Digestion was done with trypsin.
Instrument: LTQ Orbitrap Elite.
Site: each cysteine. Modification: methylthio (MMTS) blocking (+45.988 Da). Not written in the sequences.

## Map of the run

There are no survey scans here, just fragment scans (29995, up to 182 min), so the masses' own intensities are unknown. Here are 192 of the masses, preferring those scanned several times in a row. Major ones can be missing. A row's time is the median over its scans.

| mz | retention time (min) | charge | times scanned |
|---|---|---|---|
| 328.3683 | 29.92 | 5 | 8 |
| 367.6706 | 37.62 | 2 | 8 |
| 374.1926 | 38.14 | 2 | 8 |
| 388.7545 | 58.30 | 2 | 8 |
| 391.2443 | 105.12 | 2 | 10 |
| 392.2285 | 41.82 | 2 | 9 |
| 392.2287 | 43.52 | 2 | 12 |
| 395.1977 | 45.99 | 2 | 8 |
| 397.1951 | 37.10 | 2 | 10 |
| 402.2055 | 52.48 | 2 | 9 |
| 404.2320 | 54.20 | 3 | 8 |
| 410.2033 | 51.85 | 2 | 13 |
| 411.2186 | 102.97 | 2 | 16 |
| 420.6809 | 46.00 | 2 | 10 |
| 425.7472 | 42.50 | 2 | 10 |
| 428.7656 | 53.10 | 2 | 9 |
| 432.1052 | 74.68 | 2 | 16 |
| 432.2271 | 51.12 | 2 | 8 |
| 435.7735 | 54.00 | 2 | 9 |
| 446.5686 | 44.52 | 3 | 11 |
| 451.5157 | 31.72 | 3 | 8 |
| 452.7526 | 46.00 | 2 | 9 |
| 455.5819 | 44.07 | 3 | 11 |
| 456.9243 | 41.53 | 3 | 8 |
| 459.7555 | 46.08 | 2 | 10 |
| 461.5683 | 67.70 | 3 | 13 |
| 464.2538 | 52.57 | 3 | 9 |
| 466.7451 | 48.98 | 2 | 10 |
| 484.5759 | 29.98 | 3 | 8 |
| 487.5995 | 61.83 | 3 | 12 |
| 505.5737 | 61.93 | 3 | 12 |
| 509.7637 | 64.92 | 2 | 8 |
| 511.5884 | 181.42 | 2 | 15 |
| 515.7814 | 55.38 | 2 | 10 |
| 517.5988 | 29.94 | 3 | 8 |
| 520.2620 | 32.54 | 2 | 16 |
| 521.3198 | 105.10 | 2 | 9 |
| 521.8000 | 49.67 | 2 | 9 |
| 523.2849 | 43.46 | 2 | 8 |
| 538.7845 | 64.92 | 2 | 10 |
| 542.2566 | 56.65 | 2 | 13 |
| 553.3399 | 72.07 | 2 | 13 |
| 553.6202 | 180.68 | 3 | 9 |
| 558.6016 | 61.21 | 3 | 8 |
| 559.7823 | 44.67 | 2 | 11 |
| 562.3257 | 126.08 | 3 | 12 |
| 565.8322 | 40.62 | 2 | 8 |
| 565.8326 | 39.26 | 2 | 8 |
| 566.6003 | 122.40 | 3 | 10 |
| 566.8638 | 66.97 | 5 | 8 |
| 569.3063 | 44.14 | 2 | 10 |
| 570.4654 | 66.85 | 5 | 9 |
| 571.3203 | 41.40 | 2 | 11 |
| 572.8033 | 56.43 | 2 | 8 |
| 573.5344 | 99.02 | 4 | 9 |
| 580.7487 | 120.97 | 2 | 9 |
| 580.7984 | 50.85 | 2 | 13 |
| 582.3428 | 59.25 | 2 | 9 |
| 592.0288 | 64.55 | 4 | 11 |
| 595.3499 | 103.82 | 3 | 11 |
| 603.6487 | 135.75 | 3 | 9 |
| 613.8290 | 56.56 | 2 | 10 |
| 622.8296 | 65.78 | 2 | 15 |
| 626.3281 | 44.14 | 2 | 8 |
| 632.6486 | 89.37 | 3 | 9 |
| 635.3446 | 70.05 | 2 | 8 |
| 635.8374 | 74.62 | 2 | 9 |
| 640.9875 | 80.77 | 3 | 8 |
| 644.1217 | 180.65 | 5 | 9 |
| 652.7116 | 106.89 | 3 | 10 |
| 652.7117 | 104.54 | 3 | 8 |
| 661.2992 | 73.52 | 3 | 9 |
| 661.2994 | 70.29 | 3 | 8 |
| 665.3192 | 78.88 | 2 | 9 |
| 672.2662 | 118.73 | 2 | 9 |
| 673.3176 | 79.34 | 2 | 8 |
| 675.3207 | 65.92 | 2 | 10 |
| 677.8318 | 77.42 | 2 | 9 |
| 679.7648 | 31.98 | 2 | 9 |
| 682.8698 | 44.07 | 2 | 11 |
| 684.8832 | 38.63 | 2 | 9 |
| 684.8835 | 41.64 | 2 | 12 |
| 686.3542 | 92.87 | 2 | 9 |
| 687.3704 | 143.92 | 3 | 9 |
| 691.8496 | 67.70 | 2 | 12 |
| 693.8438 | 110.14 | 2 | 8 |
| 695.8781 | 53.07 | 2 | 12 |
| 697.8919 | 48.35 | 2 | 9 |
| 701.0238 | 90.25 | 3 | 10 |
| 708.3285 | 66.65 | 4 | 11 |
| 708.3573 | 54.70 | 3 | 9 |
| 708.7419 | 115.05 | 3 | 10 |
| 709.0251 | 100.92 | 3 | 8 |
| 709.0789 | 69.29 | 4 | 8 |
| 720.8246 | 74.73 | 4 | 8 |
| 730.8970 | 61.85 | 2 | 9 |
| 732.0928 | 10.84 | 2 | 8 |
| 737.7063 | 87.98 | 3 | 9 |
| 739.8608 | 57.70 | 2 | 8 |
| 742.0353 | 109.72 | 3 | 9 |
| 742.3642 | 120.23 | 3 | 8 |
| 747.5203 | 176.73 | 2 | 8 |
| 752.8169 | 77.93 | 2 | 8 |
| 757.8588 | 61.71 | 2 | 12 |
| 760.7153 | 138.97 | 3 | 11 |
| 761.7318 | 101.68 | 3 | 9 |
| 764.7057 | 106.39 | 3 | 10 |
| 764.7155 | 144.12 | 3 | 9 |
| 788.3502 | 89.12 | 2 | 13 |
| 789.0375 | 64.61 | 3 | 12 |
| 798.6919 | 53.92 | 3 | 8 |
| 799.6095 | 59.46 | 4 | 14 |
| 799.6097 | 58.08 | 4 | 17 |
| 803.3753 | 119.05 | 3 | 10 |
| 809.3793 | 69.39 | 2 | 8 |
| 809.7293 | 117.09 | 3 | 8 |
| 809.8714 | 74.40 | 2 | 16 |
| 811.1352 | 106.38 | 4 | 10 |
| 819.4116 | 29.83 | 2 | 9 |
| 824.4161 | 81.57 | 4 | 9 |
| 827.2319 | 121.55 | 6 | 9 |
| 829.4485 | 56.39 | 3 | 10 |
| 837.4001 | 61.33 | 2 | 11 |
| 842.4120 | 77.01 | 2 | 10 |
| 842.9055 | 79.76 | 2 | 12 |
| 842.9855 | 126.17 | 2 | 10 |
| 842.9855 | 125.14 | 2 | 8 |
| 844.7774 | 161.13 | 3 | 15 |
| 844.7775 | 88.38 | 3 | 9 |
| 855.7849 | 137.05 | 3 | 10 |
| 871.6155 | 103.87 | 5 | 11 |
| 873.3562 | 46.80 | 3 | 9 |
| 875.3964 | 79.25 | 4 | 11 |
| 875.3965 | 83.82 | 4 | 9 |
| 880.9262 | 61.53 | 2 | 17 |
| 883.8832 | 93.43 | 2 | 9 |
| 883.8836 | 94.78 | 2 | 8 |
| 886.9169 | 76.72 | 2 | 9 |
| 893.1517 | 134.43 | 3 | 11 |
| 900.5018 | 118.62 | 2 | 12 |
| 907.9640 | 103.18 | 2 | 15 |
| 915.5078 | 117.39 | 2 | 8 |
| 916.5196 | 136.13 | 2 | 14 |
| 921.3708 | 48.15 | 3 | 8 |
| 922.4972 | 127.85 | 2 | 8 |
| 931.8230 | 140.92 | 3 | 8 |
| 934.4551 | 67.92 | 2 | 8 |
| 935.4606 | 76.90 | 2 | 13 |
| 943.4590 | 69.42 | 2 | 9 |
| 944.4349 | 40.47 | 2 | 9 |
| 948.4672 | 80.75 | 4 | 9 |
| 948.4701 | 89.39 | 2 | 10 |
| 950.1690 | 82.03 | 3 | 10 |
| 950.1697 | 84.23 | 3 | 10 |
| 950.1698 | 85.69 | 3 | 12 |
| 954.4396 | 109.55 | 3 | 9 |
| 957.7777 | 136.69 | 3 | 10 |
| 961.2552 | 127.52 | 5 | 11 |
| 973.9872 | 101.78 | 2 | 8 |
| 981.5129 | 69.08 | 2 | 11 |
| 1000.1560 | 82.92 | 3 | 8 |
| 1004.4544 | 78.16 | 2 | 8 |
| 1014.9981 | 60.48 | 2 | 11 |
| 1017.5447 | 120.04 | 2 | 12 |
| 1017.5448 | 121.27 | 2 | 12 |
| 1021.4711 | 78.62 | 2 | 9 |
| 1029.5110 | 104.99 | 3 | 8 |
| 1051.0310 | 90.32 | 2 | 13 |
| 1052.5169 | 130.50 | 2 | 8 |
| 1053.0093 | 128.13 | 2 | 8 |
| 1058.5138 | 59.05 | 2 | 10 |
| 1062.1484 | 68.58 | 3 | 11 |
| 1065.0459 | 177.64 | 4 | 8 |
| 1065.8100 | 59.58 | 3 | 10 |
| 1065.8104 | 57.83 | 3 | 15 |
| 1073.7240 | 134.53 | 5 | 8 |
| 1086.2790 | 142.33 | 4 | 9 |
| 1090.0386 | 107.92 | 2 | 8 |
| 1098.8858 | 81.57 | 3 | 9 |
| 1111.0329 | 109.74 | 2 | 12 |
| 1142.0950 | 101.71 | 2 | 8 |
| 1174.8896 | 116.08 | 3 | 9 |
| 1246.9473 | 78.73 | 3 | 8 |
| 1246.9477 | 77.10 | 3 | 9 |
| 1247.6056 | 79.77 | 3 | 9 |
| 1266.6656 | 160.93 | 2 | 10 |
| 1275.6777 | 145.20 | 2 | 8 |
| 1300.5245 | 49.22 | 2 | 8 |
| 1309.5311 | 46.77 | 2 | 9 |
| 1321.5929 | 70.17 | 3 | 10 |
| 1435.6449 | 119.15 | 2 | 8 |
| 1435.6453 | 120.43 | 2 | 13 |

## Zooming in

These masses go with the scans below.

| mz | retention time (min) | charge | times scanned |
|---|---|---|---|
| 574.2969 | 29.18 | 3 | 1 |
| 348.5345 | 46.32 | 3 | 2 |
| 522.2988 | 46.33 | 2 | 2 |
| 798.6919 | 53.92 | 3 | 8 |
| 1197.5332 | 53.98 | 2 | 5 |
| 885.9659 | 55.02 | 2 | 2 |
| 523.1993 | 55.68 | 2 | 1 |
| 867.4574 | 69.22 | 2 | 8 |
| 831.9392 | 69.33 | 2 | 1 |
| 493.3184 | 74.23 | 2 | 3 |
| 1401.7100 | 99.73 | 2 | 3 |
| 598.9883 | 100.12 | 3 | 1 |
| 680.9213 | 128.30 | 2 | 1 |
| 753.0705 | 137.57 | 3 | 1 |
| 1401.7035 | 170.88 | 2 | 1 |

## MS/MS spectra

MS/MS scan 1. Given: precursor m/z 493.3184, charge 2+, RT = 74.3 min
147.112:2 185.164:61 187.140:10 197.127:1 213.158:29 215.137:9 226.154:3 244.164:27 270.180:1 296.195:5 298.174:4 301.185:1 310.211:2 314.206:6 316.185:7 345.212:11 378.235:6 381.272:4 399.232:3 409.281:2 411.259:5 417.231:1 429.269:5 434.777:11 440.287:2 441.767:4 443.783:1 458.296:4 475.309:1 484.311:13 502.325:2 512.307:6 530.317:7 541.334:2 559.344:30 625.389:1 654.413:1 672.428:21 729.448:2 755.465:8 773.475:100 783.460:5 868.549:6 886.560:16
Peak labels: none made
Peptide: no reliable match

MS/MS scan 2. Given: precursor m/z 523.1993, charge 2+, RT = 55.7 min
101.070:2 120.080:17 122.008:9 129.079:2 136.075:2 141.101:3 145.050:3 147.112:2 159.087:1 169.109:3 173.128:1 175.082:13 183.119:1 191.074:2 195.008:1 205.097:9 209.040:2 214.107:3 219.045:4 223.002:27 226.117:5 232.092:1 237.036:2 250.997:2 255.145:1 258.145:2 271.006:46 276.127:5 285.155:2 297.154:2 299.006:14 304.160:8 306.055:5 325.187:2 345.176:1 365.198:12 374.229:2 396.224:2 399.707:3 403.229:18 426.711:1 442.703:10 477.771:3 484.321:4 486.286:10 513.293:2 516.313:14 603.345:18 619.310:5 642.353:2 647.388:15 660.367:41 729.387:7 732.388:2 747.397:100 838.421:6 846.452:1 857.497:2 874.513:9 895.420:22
Peak labels:
304.160 → y2
403.229 → y3
516.313 → y4
603.345 → y5
660.367 → y6
747.397 → y7
642.353 → y6-H2O
729.387 → y7-H2O
365.198 → y7-H2O^2
122.008 → a1
271.006 → a2
209.040 → int. CS-CO
232.092 → int. SGS
237.036 → int. CS
258.145 → int. GSL
345.176 → int. SGSL
Peptide: CCSGSLVER
Confidence: 98%

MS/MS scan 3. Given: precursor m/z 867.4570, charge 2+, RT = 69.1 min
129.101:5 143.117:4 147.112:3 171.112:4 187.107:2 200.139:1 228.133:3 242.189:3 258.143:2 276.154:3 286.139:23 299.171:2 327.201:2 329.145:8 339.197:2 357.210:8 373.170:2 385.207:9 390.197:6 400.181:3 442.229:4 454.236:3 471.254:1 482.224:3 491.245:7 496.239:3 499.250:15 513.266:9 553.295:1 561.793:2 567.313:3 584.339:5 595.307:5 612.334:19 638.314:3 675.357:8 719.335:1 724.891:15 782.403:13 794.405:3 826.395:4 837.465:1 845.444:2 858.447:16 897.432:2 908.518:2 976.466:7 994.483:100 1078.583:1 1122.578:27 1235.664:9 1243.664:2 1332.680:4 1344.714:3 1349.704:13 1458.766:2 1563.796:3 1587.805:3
Peak labels:
147.112 → y1
276.154 → y2
390.197 → y3
491.245 → y4
638.314 → y5
826.395 → y7
897.432 → y8
994.483 → y9
1122.578 → y10
561.793 → y10^2
1235.664 → y11
1349.704 → y12
675.357 → y12^2
724.891 → y13^2
1563.796 → y14
782.403 → y14^2
171.112 → b2
286.139 → b3
385.207 → b4
499.250 → b5
612.334 → b6
908.518 → b9
1243.664 → b12
1344.714 → b13
1458.766 → b14
1587.805 → b15
794.405 → b15^2
129.101 → y1-H2O
373.170 → y3-NH3
976.466 → y9-H2O
1332.680 → y12-NH3
482.224 → b5-NH3
595.307 → b6-NH3
1078.583 → b11-H2O
143.117 → a2
258.143 → a3
357.210 → a4
471.254 → a5
584.339 → a6
858.447 → p-H2O^2
200.139 → int. NL-CO
228.133 → int. NL
327.201 → int. VNL
329.145 → int. DVN
442.229 → int. DVNL
Peptide: AVDVNLKPASTFTNEK
Confidence: 99%

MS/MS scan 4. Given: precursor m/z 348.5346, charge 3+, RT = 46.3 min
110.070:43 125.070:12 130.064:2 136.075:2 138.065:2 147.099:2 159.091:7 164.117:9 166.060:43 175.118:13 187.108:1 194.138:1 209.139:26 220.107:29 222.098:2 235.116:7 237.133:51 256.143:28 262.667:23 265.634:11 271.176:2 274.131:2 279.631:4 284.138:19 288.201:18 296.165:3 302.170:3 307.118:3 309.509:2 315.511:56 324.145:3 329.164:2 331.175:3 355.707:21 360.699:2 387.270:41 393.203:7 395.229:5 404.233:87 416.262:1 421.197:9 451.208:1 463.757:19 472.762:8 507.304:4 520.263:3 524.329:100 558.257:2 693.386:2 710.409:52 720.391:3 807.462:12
Peak labels:
175.118 → y1
288.201 → y2
387.270 → y3
194.138 → y3^2
524.329 → y4
262.667 → y4^2
710.409 → y5
355.707 → y5^2
807.462 → y6
404.233 → y6^2
472.762 → y7^2
315.511 → y7^3
237.133 → b2
520.263 → b4
329.164 → b5^2
271.176 → y2-NH3
507.304 → y4-NH3
693.386 → y5-NH3
209.139 → a2
235.116 → int. HP
256.143 → int. PW-CO
284.138 → int. PW
324.145 → int. WH
421.197 → int. HPW
558.257 → int. HPWH
110.070 → H immonium
159.091 → W immonium
Peptide: VHPWHVLR
Confidence: 99%

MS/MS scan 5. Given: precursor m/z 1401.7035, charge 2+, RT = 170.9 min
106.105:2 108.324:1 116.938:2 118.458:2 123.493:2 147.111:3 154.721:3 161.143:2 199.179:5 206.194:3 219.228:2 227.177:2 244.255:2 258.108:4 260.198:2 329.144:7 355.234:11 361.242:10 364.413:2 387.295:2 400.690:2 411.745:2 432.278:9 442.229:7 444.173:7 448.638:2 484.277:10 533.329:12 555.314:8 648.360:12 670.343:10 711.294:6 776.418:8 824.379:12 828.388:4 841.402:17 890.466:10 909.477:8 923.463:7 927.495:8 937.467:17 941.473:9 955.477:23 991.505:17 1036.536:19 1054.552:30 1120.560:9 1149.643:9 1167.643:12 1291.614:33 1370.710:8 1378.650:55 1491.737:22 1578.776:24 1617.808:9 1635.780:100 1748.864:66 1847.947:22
Peak labels: none made
Peptide: no reliable match

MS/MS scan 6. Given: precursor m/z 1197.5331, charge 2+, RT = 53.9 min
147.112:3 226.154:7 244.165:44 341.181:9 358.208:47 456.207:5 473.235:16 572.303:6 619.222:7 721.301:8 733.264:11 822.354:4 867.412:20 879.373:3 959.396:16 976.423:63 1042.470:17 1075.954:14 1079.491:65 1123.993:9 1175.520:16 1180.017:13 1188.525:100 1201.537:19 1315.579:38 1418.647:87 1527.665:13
Peak labels:
147.112 → y1
244.165 → y2
358.208 → y3
473.235 → y4
572.303 → y5
721.301 → y6
822.354 → y7
879.373 → y8
976.423 → y9
1201.537 → y11
1315.579 → y12
1527.665 → y14
1042.470 → y20^2
1123.993 → y21^2
867.412 → b8
1079.491 → b10
1418.647 → b13
1075.954 → b20^2
226.154 → y2-H2O
341.181 → y3-NH3
456.207 → y4-NH3
959.396 → y9-NH3
1175.520 → b11-H2O
1188.525 → p-H2O^2
619.222 → int. PGTCVD
Peptide: FYTGGNARPDNPQPGTCVDNPK
Confidence: 99%

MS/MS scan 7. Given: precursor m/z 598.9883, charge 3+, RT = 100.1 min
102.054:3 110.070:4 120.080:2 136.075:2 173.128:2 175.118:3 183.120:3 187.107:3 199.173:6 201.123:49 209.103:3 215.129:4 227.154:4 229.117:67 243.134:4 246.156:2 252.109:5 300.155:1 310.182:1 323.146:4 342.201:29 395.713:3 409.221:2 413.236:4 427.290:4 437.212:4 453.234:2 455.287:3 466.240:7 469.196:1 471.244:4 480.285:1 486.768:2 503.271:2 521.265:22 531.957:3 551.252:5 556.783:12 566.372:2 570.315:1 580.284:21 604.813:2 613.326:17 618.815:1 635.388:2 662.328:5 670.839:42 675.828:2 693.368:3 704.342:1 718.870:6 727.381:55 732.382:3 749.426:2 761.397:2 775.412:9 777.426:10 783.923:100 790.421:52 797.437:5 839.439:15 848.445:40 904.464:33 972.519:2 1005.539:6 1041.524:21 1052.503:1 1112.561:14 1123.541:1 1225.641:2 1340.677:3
Peak labels:
175.118 → y1
246.156 → y2
409.221 → y3
466.240 → y4
580.284 → y5
693.368 → y6
790.421 → y7
395.713 → y7^2
904.464 → y8
1041.524 → y9
521.265 → y9^2
1112.561 → y10
556.783 → y10^2
1225.641 → y11
613.326 → y11^2
1340.677 → y12
670.839 → y12^2
727.381 → y13^2
243.134 → b2
342.201 → b3
455.287 → b4
570.315 → b5
1005.539 → b9
503.271 → b9^2
604.813 → y11-NH3^2
662.328 → y12-NH3^2
718.870 → y13-NH3^2
427.290 → a4
201.123 → int. EV-CO
209.103 → int. AH
229.117 → int. EV
252.109 → int. HN
300.155 → int. DIA
323.146 → int. AHN
413.236 → int. LDIA
437.212 → int. DIAH
102.054 → E immonium
110.070 → H immonium
136.075 → Y immonium
Peptide: IEVLDIAHNPLNGYAR
Confidence: 75%

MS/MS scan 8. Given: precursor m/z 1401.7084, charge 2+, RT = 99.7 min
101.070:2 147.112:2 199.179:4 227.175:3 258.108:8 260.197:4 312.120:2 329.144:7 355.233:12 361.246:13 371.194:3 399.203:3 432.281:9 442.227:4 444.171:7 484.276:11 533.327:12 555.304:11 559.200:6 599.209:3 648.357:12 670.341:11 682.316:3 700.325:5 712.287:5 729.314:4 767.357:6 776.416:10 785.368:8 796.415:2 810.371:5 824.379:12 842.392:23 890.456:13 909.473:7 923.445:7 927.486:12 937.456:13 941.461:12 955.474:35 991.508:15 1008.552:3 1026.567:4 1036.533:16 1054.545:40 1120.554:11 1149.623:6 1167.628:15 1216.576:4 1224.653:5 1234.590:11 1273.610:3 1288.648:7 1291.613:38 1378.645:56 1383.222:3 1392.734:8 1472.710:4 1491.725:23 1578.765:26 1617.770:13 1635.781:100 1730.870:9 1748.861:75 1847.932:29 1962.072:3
Peak labels:
147.112 → y1
260.197 → y2
361.246 → y3
432.281 → y4
533.327 → y5
648.357 → y6
776.416 → y7
890.456 → y8
991.508 → y9
1120.554 → y10
1234.590 → y11
1291.613 → y12
1378.645 → y13
1491.725 → y14
1578.765 → y15
1635.781 → y16
1748.861 → y17
1847.932 → y18
227.175 → b2
355.233 → b3
484.276 → b4
670.341 → b6
785.368 → b7
842.392 → b8
955.474 → b9
1054.545 → b10
1167.628 → b11
1224.653 → b12
1216.576 → y11-H2O
1273.610 → y12-H2O
1617.770 → y16-H2O
1730.870 → y17-H2O
767.357 → b7-H2O
824.379 → b8-H2O
937.456 → b9-H2O
1036.533 → b10-H2O
1149.623 → b11-H2O
199.179 → a2
258.108 → int. QE
329.144 → int. QEA
371.194 → int. IQE
442.227 → int. IQEA
444.171 → int. QEAD
101.070 → Q immonium
Peptide: LIQEADS[+27.9949]GLVLGSLSGNETNQDTATLK
Confidence: 90%

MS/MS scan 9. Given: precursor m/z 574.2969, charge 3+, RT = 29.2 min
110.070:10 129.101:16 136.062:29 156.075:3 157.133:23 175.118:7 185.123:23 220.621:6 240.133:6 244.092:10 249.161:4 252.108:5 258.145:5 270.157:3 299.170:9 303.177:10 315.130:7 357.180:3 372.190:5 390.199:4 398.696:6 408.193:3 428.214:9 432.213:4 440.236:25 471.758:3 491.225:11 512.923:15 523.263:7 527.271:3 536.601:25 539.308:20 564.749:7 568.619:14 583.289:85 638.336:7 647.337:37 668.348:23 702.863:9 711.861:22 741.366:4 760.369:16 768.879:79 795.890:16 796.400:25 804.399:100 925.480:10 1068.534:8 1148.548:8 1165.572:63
Peak labels:
175.118 → y1
303.177 → y2
440.236 → y3
220.621 → y3^2
539.308 → y4
270.157 → y4^2
668.348 → y5
796.400 → y6
1068.534 → y9
1165.572 → y10
583.289 → y10^2
647.337 → y11^2
711.861 → y12^2
768.879 → y13^2
512.923 → y13^3
804.399 → y14^2
536.601 → y14^3
299.170 → b3
428.214 → b4
925.480 → b9
527.271 → b10^2
1148.548 → y10-NH3
638.336 → y11-H2O^2
702.863 → y12-H2O^2
760.369 → y13-NH3^2
795.890 → y14-NH3^2
390.199 → b8-H2O^2
157.133 → a2
568.619 → p-NH3^3
240.133 → int. EK-H2O
244.092 → int. NE
258.145 → int. EK
315.130 → int. ANE
357.180 → int. QEV
372.190 → int. NEK
110.070 → H immonium
Peptide: IANEKPSGQQEVHQR
Confidence: 99%

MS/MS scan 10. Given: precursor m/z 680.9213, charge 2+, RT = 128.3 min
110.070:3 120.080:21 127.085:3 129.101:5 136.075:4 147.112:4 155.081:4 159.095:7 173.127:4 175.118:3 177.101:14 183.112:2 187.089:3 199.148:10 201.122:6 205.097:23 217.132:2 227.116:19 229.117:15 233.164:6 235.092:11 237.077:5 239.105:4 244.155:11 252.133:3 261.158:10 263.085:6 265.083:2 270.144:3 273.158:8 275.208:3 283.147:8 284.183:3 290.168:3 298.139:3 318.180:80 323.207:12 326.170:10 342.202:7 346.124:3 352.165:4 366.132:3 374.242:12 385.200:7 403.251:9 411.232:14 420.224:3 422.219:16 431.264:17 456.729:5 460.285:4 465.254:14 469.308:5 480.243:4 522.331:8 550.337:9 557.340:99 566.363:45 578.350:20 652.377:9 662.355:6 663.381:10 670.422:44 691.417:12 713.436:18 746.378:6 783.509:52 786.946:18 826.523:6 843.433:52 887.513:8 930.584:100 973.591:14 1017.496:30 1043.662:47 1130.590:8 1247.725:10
Peak labels:
147.112 → y1
275.208 → y2
460.285 → y4
557.340 → y5
670.422 → y6
783.509 → y7
930.584 → y8
1043.662 → y9
522.331 → y9^2
205.097 → b2
318.180 → b3
431.264 → b4
691.417 → b6
129.101 → y1-H2O
187.089 → b2-H2O
177.101 → a2
127.085 → int. PG-CO
155.081 → int. PG
233.164 → int. FL-CO
261.158 → int. FL
374.242 → int. FLL
411.232 → int. PGQK
120.080 → F immonium
Peptide: GFLLFLLPGQKK
Confidence: 99%

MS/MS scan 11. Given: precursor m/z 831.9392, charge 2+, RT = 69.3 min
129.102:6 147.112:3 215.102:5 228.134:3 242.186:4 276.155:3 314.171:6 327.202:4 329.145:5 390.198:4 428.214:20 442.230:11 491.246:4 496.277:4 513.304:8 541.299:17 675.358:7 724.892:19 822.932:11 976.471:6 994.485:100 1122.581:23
Against scan 3, this peptide measures about 71.04 Da lighter. Shared peaks include scan 3's y1, y2, y3, y4, y9, y10, y12^2 and y13^2. Shifted by that mass: that scan's b3 to 215.102 (b2 here), b4 to 314.171 (b3 here), b5 to 428.214 (b4 here), b6 to 541.299 (b5 here).
Peak labels:
147.112 → y1
276.155 → y2
390.198 → y3
491.246 → y4
994.485 → y9
1122.581 → y10
675.358 → y12^2
724.892 → y13^2
215.102 → b2
314.171 → b3
428.214 → b4
541.299 → b5
129.102 → y1-H2O
976.471 → y9-H2O
513.304 → a5
822.932 → p-H2O^2
228.134 → int. NL
242.186 → int. LK
327.202 → int. VNL
329.145 → int. DVN
442.230 → int. DVNL
Peptide: VDVNLKPASTFTNEK
Confidence: 99%

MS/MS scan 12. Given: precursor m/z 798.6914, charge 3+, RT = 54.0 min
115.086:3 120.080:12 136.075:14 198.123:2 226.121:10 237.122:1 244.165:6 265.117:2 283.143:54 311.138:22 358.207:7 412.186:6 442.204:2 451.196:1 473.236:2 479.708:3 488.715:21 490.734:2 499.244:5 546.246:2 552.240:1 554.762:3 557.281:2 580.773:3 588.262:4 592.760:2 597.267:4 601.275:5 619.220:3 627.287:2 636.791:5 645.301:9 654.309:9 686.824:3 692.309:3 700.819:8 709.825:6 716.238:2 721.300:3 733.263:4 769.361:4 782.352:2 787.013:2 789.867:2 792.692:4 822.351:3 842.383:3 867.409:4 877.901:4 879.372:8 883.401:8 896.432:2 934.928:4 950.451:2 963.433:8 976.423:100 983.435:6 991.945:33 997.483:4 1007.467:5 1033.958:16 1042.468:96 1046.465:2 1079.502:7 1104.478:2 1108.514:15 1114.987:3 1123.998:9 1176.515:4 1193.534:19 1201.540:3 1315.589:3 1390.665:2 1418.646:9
Same neutral mass as scan 6, in a different charge state and at about the same time. Shared peaks include scan 6's y6, y7, y8, y9, y11, y12, y20^2 and y21^2.
Peak labels:
244.165 → y2
358.207 → y3
473.236 → y4
237.122 → y4^2
721.300 → y6
822.351 → y7
879.372 → y8
976.423 → y9
488.715 → y9^2
1104.478 → y10
1201.540 → y11
601.275 → y11^2
1315.589 → y12
842.383 → y15^2
877.901 → y16^2
934.928 → y17^2
963.433 → y18^2
991.945 → y19^2
1042.468 → y20^2
1123.998 → y21^2
311.138 → b2
412.186 → b3
867.409 → b8
1079.502 → b10
1193.534 → b11
597.267 → b11^2
1418.646 → b13
709.825 → b13^2
479.708 → y9-H2O^2
592.760 → y11-NH3^2
983.435 → y19-NH3^2
1033.958 → y20-NH3^2
1114.987 → y21-H2O^2
451.196 → b4-H2O
1176.515 → b11-NH3
588.262 → b11-H2O^2
636.791 → b12-H2O^2
700.819 → b13-H2O^2
283.143 → a2
792.692 → p-H2O^3
265.117 → int. YT
552.240 → int. PDNPQ
619.220 → int. PGTCVD
120.080 → F immonium
136.075 → Y immonium
Peptide: FYTGGNARPDNPQPGTCVDNPK
Confidence: 99%

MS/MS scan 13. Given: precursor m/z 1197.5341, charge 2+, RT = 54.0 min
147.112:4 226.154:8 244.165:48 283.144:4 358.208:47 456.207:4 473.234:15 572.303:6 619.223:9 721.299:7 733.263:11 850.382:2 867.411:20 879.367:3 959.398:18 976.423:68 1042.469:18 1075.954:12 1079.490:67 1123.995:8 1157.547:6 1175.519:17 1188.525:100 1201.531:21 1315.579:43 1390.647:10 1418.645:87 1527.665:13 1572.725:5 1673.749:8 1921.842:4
Same neutral mass as scan 12, in a different charge state and at about the same time. Shared peaks include that scan's y4, y6, y8, y9, y11, y12, y20^2 and y21^2.
Peak labels:
147.112 → y1
244.165 → y2
358.208 → y3
473.234 → y4
572.303 → y5
721.299 → y6
879.367 → y8
976.423 → y9
1201.531 → y11
1315.579 → y12
1527.665 → y14
1042.469 → y20^2
1123.995 → y21^2
867.411 → b8
1079.490 → b10
1418.645 → b13
1572.725 → b15
1673.749 → b16
1921.842 → b18
1075.954 → b20^2
226.154 → y2-H2O
456.207 → y4-NH3
959.398 → y9-NH3
850.382 → b8-NH3
1175.519 → b11-H2O
283.144 → a2
1390.647 → a13
1188.525 → p-H2O^2
619.223 → int. PGTCVD
Peptide: FYTGGNARPDNPQPGTCVDNPK
Confidence: 99%

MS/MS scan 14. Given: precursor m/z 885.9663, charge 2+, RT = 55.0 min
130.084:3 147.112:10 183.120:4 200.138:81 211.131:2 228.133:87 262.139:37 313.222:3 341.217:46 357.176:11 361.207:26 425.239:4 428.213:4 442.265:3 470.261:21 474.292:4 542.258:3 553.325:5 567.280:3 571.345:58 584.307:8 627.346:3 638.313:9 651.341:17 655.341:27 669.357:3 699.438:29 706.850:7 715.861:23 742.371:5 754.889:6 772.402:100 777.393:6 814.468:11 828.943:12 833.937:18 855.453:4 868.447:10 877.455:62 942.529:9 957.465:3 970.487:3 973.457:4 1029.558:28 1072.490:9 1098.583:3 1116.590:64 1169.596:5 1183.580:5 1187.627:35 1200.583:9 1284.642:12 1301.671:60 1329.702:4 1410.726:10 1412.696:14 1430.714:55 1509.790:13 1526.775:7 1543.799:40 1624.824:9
Peak labels: none made
Peptide: unknown

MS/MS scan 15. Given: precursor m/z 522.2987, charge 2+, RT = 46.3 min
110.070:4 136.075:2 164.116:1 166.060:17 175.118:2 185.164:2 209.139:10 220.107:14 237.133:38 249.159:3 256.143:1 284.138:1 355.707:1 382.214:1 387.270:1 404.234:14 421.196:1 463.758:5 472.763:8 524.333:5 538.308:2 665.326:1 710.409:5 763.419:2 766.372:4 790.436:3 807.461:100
Same neutral mass as scan 4, at another charge and at about the same time. Recurring here: that scan's y1, y3, y4, y5, y5^2, y6, y6^2 and y7^2.
Peak labels:
175.118 → y1
387.270 → y3
524.333 → y4
710.409 → y5
355.707 → y5^2
807.461 → y6
404.234 → y6^2
472.763 → y7^2
237.133 → b2
790.436 → y6-NH3
209.139 → a2
256.143 → int. PW-CO
284.138 → int. PW
421.196 → int. HPW
110.070 → H immonium
Peptide: VHPWHVLR
Confidence: 99%

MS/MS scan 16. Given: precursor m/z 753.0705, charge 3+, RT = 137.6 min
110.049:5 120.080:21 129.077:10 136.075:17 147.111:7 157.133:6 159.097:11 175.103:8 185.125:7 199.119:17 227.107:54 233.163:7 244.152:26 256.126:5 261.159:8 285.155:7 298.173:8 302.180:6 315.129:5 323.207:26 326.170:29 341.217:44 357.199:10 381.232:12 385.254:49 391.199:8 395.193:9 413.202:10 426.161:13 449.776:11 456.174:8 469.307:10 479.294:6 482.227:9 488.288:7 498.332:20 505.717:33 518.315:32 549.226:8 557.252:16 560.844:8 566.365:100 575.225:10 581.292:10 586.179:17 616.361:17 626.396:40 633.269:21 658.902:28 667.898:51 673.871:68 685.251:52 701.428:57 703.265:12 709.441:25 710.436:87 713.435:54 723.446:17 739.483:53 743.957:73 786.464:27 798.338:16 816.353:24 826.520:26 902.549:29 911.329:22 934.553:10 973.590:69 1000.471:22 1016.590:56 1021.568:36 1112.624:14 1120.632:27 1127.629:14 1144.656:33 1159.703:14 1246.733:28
Peak labels:
385.254 → y3
498.332 → y4
626.396 → y5
739.483 → y6
902.549 → y7
1016.590 → y8
1144.656 → y9
703.265 → b6
816.353 → b7
1000.471 → b9
1127.629 → y9-NH3
426.161 → b4-H2O
685.251 → b6-H2O
798.338 → b7-H2O
315.129 → int. ADQ
391.199 → int. NYL
136.075 → Y immonium
Peptide: EADQMQIIALQNYLQIPIR
Confidence: 99%

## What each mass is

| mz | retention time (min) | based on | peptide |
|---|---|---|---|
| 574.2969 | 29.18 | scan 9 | IANEKPSGQQEVHQR |
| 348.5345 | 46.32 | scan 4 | VHPWHVLR |
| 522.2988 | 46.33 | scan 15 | VHPWHVLR |
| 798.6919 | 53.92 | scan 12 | FYTGGNARPDNPQPGTCVDNPK |
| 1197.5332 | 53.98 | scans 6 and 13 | FYTGGNARPDNPQPGTCVDNPK |
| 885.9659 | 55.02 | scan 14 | unlabelled |
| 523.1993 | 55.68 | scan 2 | CCSGSLVER |
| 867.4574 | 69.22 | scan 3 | AVDVNLKPASTFTNEK |
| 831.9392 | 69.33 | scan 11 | VDVNLKPASTFTNEK |
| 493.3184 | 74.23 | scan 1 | unlabelled |
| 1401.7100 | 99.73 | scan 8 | LIQEADS[+27.9949]GLVLGSLSGNETNQDTATLK |
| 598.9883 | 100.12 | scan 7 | IEVLDIAHNPLNGYAR (uncertain) |
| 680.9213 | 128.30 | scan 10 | GFLLFLLPGQKK |
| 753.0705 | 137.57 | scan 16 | EADQMQIIALQNYLQIPIR |
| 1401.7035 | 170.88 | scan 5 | unlabelled |